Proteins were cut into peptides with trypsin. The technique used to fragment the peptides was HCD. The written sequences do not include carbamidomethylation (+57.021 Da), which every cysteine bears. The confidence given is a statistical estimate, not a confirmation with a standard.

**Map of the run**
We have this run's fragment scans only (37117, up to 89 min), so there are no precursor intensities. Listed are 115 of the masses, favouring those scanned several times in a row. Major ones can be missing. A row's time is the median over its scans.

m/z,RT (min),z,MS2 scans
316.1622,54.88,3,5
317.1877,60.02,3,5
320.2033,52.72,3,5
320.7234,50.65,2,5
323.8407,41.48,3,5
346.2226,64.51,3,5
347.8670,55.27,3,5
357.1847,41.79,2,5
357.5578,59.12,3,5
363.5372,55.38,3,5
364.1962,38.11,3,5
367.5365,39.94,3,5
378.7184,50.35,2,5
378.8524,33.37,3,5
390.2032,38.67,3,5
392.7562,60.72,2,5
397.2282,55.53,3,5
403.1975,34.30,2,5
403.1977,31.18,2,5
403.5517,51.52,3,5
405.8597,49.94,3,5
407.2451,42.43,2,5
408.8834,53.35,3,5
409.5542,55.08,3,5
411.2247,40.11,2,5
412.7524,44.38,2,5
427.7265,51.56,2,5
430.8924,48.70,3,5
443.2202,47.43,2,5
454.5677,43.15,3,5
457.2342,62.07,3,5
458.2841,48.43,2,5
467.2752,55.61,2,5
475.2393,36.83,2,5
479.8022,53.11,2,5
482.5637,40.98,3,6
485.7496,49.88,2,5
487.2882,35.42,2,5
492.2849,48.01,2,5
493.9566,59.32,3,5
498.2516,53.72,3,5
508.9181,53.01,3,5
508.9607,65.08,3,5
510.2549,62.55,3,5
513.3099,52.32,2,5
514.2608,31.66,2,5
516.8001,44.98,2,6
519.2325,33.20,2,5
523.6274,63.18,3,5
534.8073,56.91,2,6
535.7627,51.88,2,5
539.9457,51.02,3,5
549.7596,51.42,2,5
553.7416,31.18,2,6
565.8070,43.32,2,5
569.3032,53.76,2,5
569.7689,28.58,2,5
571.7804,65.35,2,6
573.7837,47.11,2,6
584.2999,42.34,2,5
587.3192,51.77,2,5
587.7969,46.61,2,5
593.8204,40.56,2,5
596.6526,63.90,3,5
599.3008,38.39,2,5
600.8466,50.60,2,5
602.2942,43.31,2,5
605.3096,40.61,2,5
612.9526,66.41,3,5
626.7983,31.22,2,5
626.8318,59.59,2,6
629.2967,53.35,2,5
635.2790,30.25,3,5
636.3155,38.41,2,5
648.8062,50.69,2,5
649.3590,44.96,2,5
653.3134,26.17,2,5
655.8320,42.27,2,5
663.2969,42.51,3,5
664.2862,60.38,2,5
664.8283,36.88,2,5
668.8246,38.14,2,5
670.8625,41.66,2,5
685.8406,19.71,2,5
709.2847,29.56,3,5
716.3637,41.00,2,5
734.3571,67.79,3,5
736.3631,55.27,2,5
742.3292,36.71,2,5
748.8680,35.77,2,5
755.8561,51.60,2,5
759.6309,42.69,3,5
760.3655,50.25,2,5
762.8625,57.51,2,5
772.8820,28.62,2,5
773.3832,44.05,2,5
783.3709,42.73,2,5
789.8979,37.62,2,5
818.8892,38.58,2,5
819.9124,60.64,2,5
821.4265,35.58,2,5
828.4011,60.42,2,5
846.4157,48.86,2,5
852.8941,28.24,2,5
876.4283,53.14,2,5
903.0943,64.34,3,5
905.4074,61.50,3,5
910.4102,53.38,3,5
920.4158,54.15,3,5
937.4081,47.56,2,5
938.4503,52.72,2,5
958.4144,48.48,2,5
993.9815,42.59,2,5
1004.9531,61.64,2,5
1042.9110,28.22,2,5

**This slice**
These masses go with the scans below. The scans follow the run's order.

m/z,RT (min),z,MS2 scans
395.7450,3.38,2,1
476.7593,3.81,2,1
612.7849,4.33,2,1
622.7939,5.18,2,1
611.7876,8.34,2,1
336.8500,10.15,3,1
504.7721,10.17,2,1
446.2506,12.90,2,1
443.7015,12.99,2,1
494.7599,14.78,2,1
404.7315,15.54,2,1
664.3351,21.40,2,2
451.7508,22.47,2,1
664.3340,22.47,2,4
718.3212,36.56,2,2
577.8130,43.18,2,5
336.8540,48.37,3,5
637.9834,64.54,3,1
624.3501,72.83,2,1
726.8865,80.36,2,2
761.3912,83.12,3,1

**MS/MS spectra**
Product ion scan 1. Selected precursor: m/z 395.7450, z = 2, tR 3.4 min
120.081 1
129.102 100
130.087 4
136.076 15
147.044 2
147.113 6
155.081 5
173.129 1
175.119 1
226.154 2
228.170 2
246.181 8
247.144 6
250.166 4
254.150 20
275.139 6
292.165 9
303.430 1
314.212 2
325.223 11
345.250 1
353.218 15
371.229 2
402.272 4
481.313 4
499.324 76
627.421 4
Annotation:
* 129.102 = y1-H2O
* 130.087 = y1-NH3
* 136.076 = imm Y
* 147.113 = y1
* 155.081 = PG internal
* 226.154 = KP internal
* 228.170 = y2-H2O
* 246.181 = y2
* 250.166 = y5^2
* 254.150 = PGV internal
* 275.139 = b2-NH3
* 292.165 = b2
* 314.212 = y6^2
* 345.250 = y3
* 353.218 = PGVV internal
* 402.272 = y4
* 499.324 = y5
* 627.421 = y6
Peptide matches: {"YKPGVVK": "confident"}

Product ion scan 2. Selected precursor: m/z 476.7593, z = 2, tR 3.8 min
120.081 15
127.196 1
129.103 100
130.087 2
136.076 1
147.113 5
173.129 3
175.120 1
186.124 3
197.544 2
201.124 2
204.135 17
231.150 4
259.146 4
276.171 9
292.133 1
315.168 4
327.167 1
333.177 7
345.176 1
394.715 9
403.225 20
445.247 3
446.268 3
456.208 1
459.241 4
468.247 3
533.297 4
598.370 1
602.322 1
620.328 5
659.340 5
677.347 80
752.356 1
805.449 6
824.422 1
Annotation:
* 120.081 = imm F
* 129.103 = y1-H2O
* 130.087 = y1-NH3
* 147.113 = y1
* 173.129 = SL-CO internal
* 186.124 = y2-H2O
* 201.124 = SL internal
* 204.135 = y2
* 259.146 = b2-NH3
* 276.171 = b2
* 315.168 = y3-H2O
* 333.177 = y3
* 345.176 = GSSL internal
* 394.715 = y8-NH3^2
* 403.225 = y8^2
* 468.247 = precursor-NH3^2
* 533.297 = y5
* 659.340 = y7-H2O
* 677.347 = y7
* 805.449 = y8
Peptide matches: {"FKGSSLEGK": "confident"}

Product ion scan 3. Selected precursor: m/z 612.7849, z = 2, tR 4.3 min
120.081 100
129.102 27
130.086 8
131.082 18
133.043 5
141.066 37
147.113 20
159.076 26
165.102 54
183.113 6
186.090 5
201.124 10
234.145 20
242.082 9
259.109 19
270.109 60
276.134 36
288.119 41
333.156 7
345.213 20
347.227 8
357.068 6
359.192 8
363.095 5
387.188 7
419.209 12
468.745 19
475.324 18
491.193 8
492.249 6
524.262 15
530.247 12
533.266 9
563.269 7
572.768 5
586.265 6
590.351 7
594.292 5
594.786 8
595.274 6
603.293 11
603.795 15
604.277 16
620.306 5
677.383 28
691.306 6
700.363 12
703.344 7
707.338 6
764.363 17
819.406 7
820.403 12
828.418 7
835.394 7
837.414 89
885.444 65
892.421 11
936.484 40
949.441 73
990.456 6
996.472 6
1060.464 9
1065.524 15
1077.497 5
Annotation:
* 120.081 = imm F
* 129.102 = y1-H2O
* 130.086 = y1-NH3
* 147.113 = y1
* 259.109 = b2-NH3
* 276.134 = b2
* 333.156 = b3
* 345.213 = y3
* 492.249 = y4
* 530.247 = y11-H2O^2
* 604.277 = precursor-NH3^2
* 620.306 = y5
* 700.363 = y7-CH4SO
* 707.338 = y6
* 764.363 = y7
* 828.418 = y9-CH4SO
* 835.394 = y8
* 885.444 = y10-CH4SO
* 892.421 = y9
* 949.441 = y10
* 1077.497 = y11
Peptide matches: {"FQGGAGSQM(+15.99)PTK": "confident"}

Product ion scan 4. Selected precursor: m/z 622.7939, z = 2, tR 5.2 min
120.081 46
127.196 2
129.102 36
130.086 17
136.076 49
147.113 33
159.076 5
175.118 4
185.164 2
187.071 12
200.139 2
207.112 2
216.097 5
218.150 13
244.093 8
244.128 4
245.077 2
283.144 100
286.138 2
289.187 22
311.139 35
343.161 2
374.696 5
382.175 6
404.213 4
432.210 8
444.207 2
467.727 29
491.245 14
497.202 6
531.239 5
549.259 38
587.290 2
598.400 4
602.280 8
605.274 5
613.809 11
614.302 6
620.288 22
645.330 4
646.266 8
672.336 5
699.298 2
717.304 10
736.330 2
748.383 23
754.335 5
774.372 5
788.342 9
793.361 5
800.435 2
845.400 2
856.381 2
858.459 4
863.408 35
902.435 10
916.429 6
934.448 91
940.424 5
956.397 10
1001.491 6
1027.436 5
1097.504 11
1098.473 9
Annotation:
* 120.081 = imm F
* 129.102 = y1-H2O
* 130.086 = y1-NH3
* 136.076 = imm Y
* 147.113 = y1
* 159.076 = AD-CO internal
* 187.071 = AD internal
* 200.139 = y2-H2O
* 218.150 = y2
* 244.128 = DK internal
* 283.144 = a2
* 289.187 = y3
* 311.139 = b2
* 374.696 = y7^2
* 382.175 = b3
* 404.213 = y4
* 432.210 = y8^2
* 444.207 = ADKE internal
* 467.727 = y9^2
* 491.245 = y5
* 497.202 = b4
* 549.259 = y10^2
* 602.280 = y6-H2O
* 620.288 = y6
* 736.330 = b6-H2O
* 748.383 = y7
* 754.335 = b6
* 845.400 = y8-H2O
* 863.408 = y8
* 916.429 = y9-H2O
* 934.448 = y9
* 956.397 = b8
* 1027.436 = b9
* 1097.504 = y10
* 1098.473 = b10
Peptide matches: {"FYADKESDAAK": "confident"}

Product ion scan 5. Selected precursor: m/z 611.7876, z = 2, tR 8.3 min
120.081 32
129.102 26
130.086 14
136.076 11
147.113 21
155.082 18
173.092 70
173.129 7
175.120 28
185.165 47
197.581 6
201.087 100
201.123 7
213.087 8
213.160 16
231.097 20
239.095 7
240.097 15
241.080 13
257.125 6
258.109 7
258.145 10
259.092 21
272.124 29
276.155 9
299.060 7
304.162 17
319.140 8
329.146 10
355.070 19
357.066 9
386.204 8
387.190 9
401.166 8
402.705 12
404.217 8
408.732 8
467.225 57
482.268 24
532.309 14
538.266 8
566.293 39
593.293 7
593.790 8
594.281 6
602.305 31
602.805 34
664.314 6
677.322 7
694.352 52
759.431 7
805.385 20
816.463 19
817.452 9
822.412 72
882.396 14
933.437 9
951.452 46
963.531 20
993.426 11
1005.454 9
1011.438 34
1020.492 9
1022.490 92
Annotation:
* 136.076 = imm Y
* 173.092 = a2
* 175.120 = y1
* 201.087 = b2
* 240.097 = EQ-H2O internal
* 257.125 = QQ internal
* 258.109 = EQ internal
* 272.124 = b3
* 304.162 = y2
* 329.146 = AEQ internal
* 401.166 = b4
* 402.705 = y6-H2O^2
* 467.225 = y3
* 566.293 = y4
* 677.322 = y5-NH3
* 694.352 = y5
* 805.385 = y6-NH3
* 822.412 = y6
* 933.437 = y7-H2O
* 951.452 = y7
* 1022.490 = y8
Peptide matches: {"AEAEQQVYER": "confident"}

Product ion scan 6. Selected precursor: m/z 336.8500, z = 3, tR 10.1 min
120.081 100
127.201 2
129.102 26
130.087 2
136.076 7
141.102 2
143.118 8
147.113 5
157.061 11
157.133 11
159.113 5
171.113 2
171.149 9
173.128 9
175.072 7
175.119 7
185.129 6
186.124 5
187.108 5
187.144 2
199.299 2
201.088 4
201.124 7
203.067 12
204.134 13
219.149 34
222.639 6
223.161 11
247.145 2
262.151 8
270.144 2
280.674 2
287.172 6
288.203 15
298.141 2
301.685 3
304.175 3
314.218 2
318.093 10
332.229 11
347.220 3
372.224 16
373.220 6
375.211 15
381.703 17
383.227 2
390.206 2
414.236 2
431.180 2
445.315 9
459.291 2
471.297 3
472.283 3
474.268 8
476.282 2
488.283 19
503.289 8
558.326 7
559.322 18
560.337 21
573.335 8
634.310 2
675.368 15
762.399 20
Annotation:
* 120.081 = imm F
* 129.102 = y1-H2O
* 130.087 = y1-NH3
* 147.113 = y1
* 175.072 = SD-CO internal
* 186.124 = y2-H2O
* 187.108 = y2-NH3
* 203.067 = SD internal
* 204.134 = y2
* 219.149 = a2
* 223.161 = y4^2
* 247.145 = b2
* 280.674 = y5^2
* 314.218 = y3-H2O
* 318.093 = SDD internal
* 332.229 = y3
* 381.703 = y7^2
* 414.236 = DLKG internal
* 431.180 = SDDL internal
* 445.315 = y4
* 560.337 = y5
* 675.368 = y6
* 762.399 = y7
Peptide matches: {"FVSDDLKGK": "confident"}

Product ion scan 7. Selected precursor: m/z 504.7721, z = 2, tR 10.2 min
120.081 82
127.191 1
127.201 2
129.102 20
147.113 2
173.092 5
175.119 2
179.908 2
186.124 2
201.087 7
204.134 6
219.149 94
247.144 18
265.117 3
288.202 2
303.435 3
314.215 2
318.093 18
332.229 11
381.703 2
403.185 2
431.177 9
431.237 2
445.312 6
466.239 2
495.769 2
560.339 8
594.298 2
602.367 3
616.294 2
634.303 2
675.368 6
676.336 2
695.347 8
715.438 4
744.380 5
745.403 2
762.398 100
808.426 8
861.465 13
The same neutral mass as scan 6, at another charge and at about the same time. Shared peaks include scan 6's y1, y2, y3, y4, y5, y6, y7 and y7^2.
Annotation:
* 120.081 = imm F
* 129.102 = y1-H2O
* 147.113 = y1
* 186.124 = y2-H2O
* 204.134 = y2
* 219.149 = a2
* 247.144 = b2
* 318.093 = SDD internal
* 332.229 = y3
* 381.703 = y7^2
* 431.177 = SDDL internal
* 431.237 = y8^2
* 445.312 = y4
* 495.769 = precursor-H2O^2
* 560.339 = y5
* 675.368 = y6
* 744.380 = y7-H2O
* 762.398 = y7
* 861.465 = y8
Peptide matches: {"FVSDDLKGK": "confident"}

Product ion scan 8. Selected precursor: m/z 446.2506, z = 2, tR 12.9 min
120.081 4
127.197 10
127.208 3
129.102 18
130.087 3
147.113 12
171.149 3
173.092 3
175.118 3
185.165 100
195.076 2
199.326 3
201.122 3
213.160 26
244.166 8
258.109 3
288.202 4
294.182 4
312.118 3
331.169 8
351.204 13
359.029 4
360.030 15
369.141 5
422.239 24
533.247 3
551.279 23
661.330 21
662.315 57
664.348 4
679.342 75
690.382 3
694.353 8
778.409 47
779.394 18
Annotation:
* 120.081 = imm F
* 129.102 = y1-H2O
* 130.087 = y1-NH3
* 147.113 = y1
* 185.165 = a2
* 213.160 = b2
* 258.109 = QE internal
* 294.182 = y2
* 331.169 = y6-H2O^2
* 351.204 = y3
* 422.239 = y4
* 551.279 = y5
* 661.330 = y6-H2O
* 662.315 = y6-NH3
* 679.342 = y6
* 778.409 = y7
Peptide matches: {"IVQEAGFK": "confident"}

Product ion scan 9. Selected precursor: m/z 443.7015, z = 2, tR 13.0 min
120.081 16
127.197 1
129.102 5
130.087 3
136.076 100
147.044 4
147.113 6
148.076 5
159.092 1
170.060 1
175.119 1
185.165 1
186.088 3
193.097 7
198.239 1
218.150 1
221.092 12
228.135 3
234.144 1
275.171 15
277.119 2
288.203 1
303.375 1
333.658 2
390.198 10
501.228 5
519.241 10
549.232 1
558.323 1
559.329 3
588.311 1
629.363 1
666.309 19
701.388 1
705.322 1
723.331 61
Annotation:
* 120.081 = imm F
* 129.102 = y1-H2O
* 130.087 = y1-NH3
* 136.076 = imm Y
* 147.113 = y1
* 193.097 = a2
* 218.150 = y2
* 221.092 = b2
* 275.171 = y3
* 277.119 = FE internal
* 333.658 = y6^2
* 390.198 = y4
* 501.228 = y5-H2O
* 519.241 = y5
* 666.309 = y6
* 705.322 = y7-H2O
* 723.331 = y7
Peptide matches: {"YGFEDGAK": "confident"}

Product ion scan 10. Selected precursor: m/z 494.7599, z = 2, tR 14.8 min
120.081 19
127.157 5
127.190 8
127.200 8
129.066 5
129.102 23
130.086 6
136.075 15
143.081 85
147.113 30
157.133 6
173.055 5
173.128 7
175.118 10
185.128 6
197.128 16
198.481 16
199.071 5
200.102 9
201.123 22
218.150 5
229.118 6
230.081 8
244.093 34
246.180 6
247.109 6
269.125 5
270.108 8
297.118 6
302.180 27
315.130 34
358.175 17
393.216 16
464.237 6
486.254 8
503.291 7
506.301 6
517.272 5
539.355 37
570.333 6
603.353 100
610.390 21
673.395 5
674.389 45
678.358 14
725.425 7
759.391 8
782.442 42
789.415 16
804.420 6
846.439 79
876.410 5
Annotation:
* 129.066 = AG internal
* 129.102 = y1-H2O
* 130.086 = y1-NH3
* 143.081 = b2
* 147.113 = y1
* 173.055 = GD internal
* 200.102 = b3
* 244.093 = AGD internal
* 246.180 = y2
* 247.109 = M(+15.99)V internal
* 297.118 = b4-H2O
* 302.180 = y5^2
* 315.130 = b4
* 393.216 = y3
* 506.301 = y4
* 539.355 = y5-CH4SO
* 603.353 = y5
* 610.390 = y6-CH4SO
* 674.389 = y6
* 782.442 = y8-CH4SO
* 789.415 = y7
* 846.439 = y8
Peptide matches: {"AAGDAPIM(+15.99)VK": "confident"}

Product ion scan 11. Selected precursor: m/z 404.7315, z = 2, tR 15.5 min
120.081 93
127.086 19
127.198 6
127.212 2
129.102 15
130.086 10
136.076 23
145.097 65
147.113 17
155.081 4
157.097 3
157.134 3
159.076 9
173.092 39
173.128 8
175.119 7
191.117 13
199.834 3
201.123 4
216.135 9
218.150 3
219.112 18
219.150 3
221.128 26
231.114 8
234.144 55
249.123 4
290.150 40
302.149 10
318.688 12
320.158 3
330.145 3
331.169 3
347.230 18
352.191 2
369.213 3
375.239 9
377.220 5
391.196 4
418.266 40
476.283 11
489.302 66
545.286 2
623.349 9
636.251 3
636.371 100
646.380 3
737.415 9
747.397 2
Annotation:
* 120.081 = imm F
* 129.102 = y1-H2O
* 130.086 = y1-NH3
* 145.097 = a2
* 147.113 = y1
* 155.081 = b2-H2O
* 173.092 = b2
* 191.117 = FA-CO internal
* 201.123 = y4-NH3^2
* 216.135 = y2-H2O
* 219.112 = FA internal
* 221.128 = TF-CO internal
* 231.114 = TF-H2O internal
* 234.144 = y2
* 249.123 = TF internal
* 290.150 = FAA internal
* 302.149 = b3-H2O
* 318.688 = y6^2
* 320.158 = b3
* 347.230 = y3
* 369.213 = y7^2
* 391.196 = b4
* 418.266 = y4
* 489.302 = y5
* 636.371 = y6
* 737.415 = y7
Peptide matches: {"ATFAAISK": "confident"}

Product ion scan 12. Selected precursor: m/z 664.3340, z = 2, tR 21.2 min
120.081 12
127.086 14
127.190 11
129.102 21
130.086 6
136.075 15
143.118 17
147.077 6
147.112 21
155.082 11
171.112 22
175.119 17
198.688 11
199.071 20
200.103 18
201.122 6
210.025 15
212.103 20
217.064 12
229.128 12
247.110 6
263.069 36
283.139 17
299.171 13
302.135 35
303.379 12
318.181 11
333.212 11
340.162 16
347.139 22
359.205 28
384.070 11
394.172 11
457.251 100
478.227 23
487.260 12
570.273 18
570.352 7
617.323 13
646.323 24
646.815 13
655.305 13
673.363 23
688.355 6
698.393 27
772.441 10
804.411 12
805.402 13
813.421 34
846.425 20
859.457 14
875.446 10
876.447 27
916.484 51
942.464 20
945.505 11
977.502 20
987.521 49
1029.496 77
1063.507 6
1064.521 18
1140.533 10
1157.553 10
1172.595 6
Annotation:
* 143.118 = a2
* 171.112 = b2
* 175.119 = y1
* 229.128 = y2-NH3
* 283.139 = PNA internal
* 299.171 = b3
* 457.251 = y4
* 570.273 = y10-H2O^2
* 698.393 = y6
* 813.421 = y7
* 942.464 = y8
* 1029.496 = y9
* 1140.533 = y10-NH3
* 1157.553 = y10
Peptide matches: {"VAQSEDQLPNAR": "confident"}

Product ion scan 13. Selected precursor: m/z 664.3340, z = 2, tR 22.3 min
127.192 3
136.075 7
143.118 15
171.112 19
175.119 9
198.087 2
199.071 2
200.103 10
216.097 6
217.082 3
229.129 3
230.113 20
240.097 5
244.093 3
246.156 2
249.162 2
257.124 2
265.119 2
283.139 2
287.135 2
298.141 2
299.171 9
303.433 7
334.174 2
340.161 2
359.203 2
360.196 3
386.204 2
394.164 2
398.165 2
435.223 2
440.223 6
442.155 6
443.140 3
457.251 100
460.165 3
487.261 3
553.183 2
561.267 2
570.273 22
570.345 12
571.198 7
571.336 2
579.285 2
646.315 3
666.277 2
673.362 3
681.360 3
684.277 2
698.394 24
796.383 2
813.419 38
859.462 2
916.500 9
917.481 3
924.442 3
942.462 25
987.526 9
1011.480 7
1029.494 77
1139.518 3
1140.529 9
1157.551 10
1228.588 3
Same precursor as scan 12. Recurring here: that scan's b3, y1, y4, y6, y7, y8, y9 and y10.
Annotation:
* 143.118 = a2
* 171.112 = b2
* 175.119 = y1
* 198.087 = QS-H2O internal
* 199.071 = SE-H2O internal
* 200.103 = AQ internal
* 216.097 = QS internal
* 217.082 = SE internal
* 229.129 = y2-NH3
* 244.093 = DQ internal
* 246.156 = y2
* 283.139 = PNA internal
* 287.135 = AQS internal
* 299.171 = b3
* 360.196 = y3
* 386.204 = b4
* 440.223 = y4-NH3
* 457.251 = y4
* 460.165 = QSED internal
* 570.273 = y10-H2O^2
* 579.285 = y10^2
* 681.360 = y6-NH3
* 698.394 = y6
* 813.419 = y7
* 942.462 = y8
* 1011.480 = y9-H2O
* 1029.494 = y9
* 1140.529 = y10-NH3
* 1157.551 = y10
* 1228.588 = y11
Peptide matches: {"VAQSEDQLPNAR": "confident"}

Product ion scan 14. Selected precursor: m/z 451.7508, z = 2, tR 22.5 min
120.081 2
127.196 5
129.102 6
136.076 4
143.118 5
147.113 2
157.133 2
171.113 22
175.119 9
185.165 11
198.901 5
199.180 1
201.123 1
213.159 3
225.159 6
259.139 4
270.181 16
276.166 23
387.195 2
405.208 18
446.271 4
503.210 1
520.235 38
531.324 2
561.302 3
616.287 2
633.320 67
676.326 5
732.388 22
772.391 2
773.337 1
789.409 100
Annotation:
* 143.118 = a2
* 171.113 = b2
* 175.119 = y1
* 185.165 = VL-CO internal
* 213.159 = VL internal
* 259.139 = y2-NH3
* 270.181 = b3
* 276.166 = y2
* 387.195 = y3-H2O
* 405.208 = y3
* 503.210 = y4-NH3
* 520.235 = y4
* 616.287 = y5-NH3
* 633.320 = y5
* 732.388 = y6
* 789.409 = y7
Peptide matches: {"IGVLDETR": "confident"}

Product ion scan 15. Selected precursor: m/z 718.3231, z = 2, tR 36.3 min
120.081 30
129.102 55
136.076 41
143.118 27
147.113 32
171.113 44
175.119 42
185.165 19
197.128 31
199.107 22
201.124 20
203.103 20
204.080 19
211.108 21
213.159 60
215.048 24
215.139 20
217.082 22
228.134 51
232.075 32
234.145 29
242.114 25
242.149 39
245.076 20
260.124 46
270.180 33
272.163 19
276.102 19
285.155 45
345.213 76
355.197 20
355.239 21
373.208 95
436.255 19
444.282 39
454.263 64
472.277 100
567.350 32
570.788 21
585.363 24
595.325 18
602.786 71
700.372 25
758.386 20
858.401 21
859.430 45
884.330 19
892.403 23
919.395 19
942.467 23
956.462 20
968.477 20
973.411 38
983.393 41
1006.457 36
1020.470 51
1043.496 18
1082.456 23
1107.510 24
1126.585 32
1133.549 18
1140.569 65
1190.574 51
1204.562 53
Annotation:
* 136.076 = imm Y
* 175.119 = y1
* 204.080 = a2
* 232.075 = b2
* 570.788 = y10-CH4SO^2
* 595.325 = y5
* 602.786 = y10^2
* 758.386 = y6
* 859.430 = y7
* 942.467 = y8-CH4SO
* 1006.457 = y8
* 1107.510 = y9
* 1140.569 = y10-CH4SO
* 1204.562 = y10
Peptide matches: {"ACPTM(+15.99)TYSVYAR": "confident"}

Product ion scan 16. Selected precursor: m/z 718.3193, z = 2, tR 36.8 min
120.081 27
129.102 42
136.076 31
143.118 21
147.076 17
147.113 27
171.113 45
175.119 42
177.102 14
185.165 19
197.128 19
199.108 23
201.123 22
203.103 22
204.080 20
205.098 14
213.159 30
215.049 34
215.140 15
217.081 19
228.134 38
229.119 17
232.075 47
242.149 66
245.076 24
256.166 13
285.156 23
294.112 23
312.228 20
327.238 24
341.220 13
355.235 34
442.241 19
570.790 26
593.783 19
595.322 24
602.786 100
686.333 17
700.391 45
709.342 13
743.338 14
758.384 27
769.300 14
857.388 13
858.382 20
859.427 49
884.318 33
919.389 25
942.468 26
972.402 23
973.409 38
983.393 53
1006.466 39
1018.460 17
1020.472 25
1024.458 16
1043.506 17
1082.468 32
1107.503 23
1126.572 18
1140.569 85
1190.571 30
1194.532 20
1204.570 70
Same precursor as scan 15. Recurring here: scan 15's b2, y1, y5, y6, y7, y8, y10 and y10^2.
Annotation:
* 136.076 = imm Y
* 175.119 = y1
* 204.080 = a2
* 232.075 = b2
* 570.790 = y10-CH4SO^2
* 593.783 = y10-H2O^2
* 595.322 = y5
* 602.786 = y10^2
* 758.384 = y6
* 859.427 = y7
* 942.468 = y8-CH4SO
* 1006.466 = y8
* 1140.569 = y10-CH4SO
* 1204.570 = y10
Peptide matches: {"ACPTM(+15.99)TYSVYAR": "confident"}
Likely co-fragmented peptide: VAALVVDNGSGM(+15.99)CK (2+, m/z 718.85): y1 147.113, b2 171.113, b3 242.149, b4 355.235, y7 769.300, y8 884.318, y9 983.393, y10 1082.468

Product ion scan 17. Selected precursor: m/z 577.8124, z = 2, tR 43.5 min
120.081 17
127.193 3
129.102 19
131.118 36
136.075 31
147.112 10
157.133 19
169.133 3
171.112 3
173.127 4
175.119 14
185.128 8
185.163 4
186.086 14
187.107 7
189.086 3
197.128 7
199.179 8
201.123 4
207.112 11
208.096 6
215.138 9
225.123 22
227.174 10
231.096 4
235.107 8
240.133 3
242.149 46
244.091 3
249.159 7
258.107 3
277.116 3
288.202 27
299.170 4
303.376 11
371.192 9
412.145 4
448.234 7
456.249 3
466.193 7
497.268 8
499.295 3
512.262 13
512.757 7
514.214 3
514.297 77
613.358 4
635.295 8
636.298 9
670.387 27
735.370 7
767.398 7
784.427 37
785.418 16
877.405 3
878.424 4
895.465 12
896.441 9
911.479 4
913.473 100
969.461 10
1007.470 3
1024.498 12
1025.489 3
Annotation:
* 169.133 = VP-CO internal
* 175.119 = y1
* 197.128 = VP internal
* 225.123 = b2-NH3
* 242.149 = b2
* 244.091 = EN internal
* 258.107 = QE internal
* 288.202 = y2
* 371.192 = b3
* 448.234 = y8-H2O^2
* 497.268 = y4-NH3
* 512.262 = y9-H2O^2
* 512.757 = y9-NH3^2
* 514.297 = y4
* 613.358 = y5
* 670.387 = y6
* 767.398 = y7-NH3
* 784.427 = y7
* 895.465 = y8-H2O
* 896.441 = y8-NH3
* 913.473 = y8
* 1024.498 = y9-NH3
Peptide matches: {"LQENGVPELR": "confident"}

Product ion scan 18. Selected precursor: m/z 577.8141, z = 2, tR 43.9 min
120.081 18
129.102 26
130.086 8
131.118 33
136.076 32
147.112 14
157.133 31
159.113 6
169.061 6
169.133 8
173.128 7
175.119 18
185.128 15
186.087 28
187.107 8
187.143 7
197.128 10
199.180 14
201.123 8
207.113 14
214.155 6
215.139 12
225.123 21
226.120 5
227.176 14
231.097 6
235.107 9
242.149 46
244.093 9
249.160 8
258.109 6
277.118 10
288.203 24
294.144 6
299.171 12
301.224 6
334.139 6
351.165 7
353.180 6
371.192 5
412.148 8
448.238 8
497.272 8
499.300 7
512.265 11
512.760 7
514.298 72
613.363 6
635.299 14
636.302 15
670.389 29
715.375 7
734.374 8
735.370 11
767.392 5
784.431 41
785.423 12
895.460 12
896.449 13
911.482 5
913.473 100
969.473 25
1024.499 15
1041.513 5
The same precursor as scan 17 and at about the same time. Recurring here: that scan's b3, y1, y2, y4, y5, y6, y7 and y8.
Annotation:
* 169.133 = VP-CO internal
* 175.119 = y1
* 197.128 = VP internal
* 214.155 = a2
* 225.123 = b2-NH3
* 242.149 = b2
* 244.093 = EN internal
* 258.109 = QE internal
* 288.203 = y2
* 353.180 = b3-H2O
* 371.192 = b3
* 448.238 = y8-H2O^2
* 497.272 = y4-NH3
* 512.265 = y9-H2O^2
* 512.760 = y9-NH3^2
* 514.298 = y4
* 613.363 = y5
* 670.389 = y6
* 784.431 = y7
* 895.460 = y8-H2O
* 896.449 = y8-NH3
* 913.473 = y8
* 1024.499 = y9-NH3
Peptide matches: {"LQENGVPELR": "confident"}

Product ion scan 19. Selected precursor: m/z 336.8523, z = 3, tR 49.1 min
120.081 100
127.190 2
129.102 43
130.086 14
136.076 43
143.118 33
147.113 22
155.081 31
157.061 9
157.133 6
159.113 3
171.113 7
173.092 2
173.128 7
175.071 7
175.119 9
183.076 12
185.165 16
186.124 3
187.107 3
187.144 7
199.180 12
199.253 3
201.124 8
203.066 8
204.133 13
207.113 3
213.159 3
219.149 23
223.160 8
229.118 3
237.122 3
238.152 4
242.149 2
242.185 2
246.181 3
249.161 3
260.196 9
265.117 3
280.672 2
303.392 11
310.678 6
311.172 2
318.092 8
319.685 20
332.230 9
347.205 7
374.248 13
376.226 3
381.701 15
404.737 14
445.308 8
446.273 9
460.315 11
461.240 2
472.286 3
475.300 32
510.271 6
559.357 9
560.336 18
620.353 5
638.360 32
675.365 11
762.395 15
The same neutral mass as scan 7, at another charge, but 39 min later. The peaks in common include scan 7's y1, y2, y3, y4, y5, y6, y7 and y7^2.
Annotation:
* 120.081 = imm F
* 129.102 = y1-H2O
* 130.086 = y1-NH3
* 147.113 = y1
* 186.124 = y2-H2O
* 187.107 = y2-NH3
* 204.133 = y2
* 219.149 = a2
* 223.160 = y4^2
* 280.672 = y5^2
* 318.092 = SDD internal
* 332.230 = y3
* 381.701 = y7^2
* 445.308 = y4
* 560.336 = y5
* 675.365 = y6
* 762.395 = y7
Peptide matches: {"FVSDDLKGK": "confident"}

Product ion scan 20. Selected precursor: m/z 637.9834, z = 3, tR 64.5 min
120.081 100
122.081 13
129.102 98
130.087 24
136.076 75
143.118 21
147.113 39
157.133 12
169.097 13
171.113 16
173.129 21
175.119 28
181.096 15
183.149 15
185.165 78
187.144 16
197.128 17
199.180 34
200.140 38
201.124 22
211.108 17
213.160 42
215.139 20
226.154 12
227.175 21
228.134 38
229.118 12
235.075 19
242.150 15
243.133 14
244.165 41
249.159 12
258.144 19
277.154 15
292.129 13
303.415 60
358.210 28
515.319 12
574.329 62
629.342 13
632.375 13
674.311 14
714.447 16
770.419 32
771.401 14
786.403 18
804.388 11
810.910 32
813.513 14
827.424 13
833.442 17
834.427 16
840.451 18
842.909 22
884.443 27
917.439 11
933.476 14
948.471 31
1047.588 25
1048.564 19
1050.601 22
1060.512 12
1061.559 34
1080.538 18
Annotation:
* 120.081 = imm F
* 129.102 = y1-H2O
* 130.087 = y1-NH3
* 147.113 = y1
* 200.140 = a2
* 211.108 = b2-NH3
* 228.134 = b2
* 358.210 = y3
* 786.403 = y7
* 810.910 = y14-CH4SO^2
* 842.909 = y14^2
* 933.476 = y8
* 1080.538 = y9
Peptide matches: {"VQSM(+15.99)IQEFFNGKEPNK": "probable", "VQSM(+15.99)IQEFFNGKENPK": "unlikely"}
The peaks leave doubt about the order of one residue pair.

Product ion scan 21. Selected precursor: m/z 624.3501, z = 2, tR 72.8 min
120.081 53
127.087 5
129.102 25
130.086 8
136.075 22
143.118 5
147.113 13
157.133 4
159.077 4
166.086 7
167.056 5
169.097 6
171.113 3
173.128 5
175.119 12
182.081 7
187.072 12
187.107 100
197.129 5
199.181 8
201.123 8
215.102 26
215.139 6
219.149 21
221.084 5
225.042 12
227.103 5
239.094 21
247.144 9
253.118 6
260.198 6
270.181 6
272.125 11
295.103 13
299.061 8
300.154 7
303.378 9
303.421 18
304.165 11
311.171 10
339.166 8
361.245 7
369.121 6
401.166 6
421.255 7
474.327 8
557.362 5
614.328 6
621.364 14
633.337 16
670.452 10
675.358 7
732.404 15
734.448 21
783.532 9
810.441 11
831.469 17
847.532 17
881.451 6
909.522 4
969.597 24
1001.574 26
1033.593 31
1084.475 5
Annotation:
* 129.102 = y1-H2O
* 130.086 = y1-NH3
* 147.113 = y1
* 187.107 = a2
* 215.102 = b2
* 260.198 = y2
* 272.125 = b3
* 300.154 = GEL internal
* 361.245 = y3
* 401.166 = b4
* 474.327 = y4
* 557.362 = y5-CH4SO
* 621.364 = y5
* 670.452 = y6-CH4SO
* 734.448 = y6
* 783.532 = y7-CH4SO
* 847.532 = y7
* 969.597 = y9-CH4SO
* 1033.593 = y9
Peptide matches: {"DVGELLM(+15.99)ITLK": "confident"}

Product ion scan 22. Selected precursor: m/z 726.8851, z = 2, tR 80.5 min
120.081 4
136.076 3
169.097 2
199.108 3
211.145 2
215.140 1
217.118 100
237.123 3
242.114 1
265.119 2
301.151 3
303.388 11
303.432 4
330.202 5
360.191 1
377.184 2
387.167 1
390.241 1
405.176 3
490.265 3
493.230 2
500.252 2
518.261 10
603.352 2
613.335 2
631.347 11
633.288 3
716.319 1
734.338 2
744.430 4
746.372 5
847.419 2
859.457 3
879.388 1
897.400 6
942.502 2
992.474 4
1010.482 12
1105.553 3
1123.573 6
Annotation:
* 136.076 = imm Y
* 199.108 = y2-H2O
* 211.145 = IP internal
* 215.140 = TL internal
* 217.118 = y2
* 237.123 = a2
* 242.114 = PGS internal
* 265.119 = b2
* 330.202 = y3
* 360.191 = b3-H2O
* 390.241 = YLI internal
* 405.176 = PGSY internal
* 493.230 = b4
* 518.261 = PGSYL internal
* 631.347 = PGSYLI internal
* 716.319 = b7-H2O
* 734.338 = b7
* 879.388 = b8-H2O
* 897.400 = b8
* 992.474 = b9-H2O
* 1010.482 = b9
* 1105.553 = b10-H2O
* 1123.573 = b10
Peptide matches: {"YTLDPGSYLIIPT": "confident"}

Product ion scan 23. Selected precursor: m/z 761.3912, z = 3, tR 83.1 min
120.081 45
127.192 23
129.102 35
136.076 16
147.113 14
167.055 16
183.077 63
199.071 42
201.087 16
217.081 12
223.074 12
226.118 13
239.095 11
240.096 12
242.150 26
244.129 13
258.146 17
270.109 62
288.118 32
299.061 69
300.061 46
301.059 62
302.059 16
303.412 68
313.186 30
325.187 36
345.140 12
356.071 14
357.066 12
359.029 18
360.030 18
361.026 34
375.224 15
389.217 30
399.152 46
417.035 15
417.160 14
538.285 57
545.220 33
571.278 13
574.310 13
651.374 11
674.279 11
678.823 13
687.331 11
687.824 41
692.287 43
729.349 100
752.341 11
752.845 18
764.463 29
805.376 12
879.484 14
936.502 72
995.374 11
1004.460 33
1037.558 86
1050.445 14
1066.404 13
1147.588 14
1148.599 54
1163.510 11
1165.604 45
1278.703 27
Annotation:
* 120.081 = imm F
* 129.102 = y1-H2O
* 136.076 = imm Y
* 147.113 = y1
* 183.077 = b2-H2O
* 199.071 = SE-H2O internal
* 201.087 = b2
* 217.081 = SE internal
* 242.150 = IQ internal
* 258.146 = y2-H2O
* 270.109 = b3-H2O
* 288.118 = b3
* 313.186 = IQA internal
* 345.140 = SEQ internal
* 375.224 = y3
* 389.217 = QFI internal
* 399.152 = b4-H2O
* 417.160 = b4
* 538.285 = y4
* 545.220 = b5
* 574.310 = y10-H2O^2
* 651.374 = y5
* 674.279 = b6-H2O
* 692.287 = b6
* 764.463 = y6
* 805.376 = b7
* 879.484 = y7
* 936.502 = y8
* 1004.460 = b9
* 1037.558 = y9
* 1147.588 = y10-H2O
* 1148.599 = y10-NH3
* 1165.604 = y10
* 1278.703 = y11
Peptide matches: {"(+42.01)-SASEQFIQAIQTGDLIYVEK": "confident"}

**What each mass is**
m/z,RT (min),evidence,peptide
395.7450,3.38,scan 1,YKPGVVK
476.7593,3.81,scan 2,FKGSSLEGK
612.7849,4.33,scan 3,FQGGAGSQM(+15.99)PTK
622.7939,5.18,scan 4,FYADKESDAAK
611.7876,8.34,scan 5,AEAEQQVYER
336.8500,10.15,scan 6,FVSDDLKGK
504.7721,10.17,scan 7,FVSDDLKGK
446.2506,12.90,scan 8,IVQEAGFK
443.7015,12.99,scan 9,YGFEDGAK
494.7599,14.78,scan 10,AAGDAPIM(+15.99)VK
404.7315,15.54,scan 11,ATFAAISK
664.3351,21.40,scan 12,VAQSEDQLPNAR
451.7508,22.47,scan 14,IGVLDETR
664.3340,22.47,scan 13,VAQSEDQLPNAR
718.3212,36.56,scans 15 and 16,ACPTM(+15.99)TYSVYAR
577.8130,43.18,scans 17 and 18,LQENGVPELR
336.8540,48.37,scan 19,FVSDDLKGK
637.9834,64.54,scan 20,VQSM(+15.99)IQEFFNGKEPNK
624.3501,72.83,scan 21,DVGELLM(+15.99)ITLK
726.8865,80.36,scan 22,YTLDPGSYLIIPT
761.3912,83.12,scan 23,(+42.01)-SASEQFIQAIQTGDLIYVEK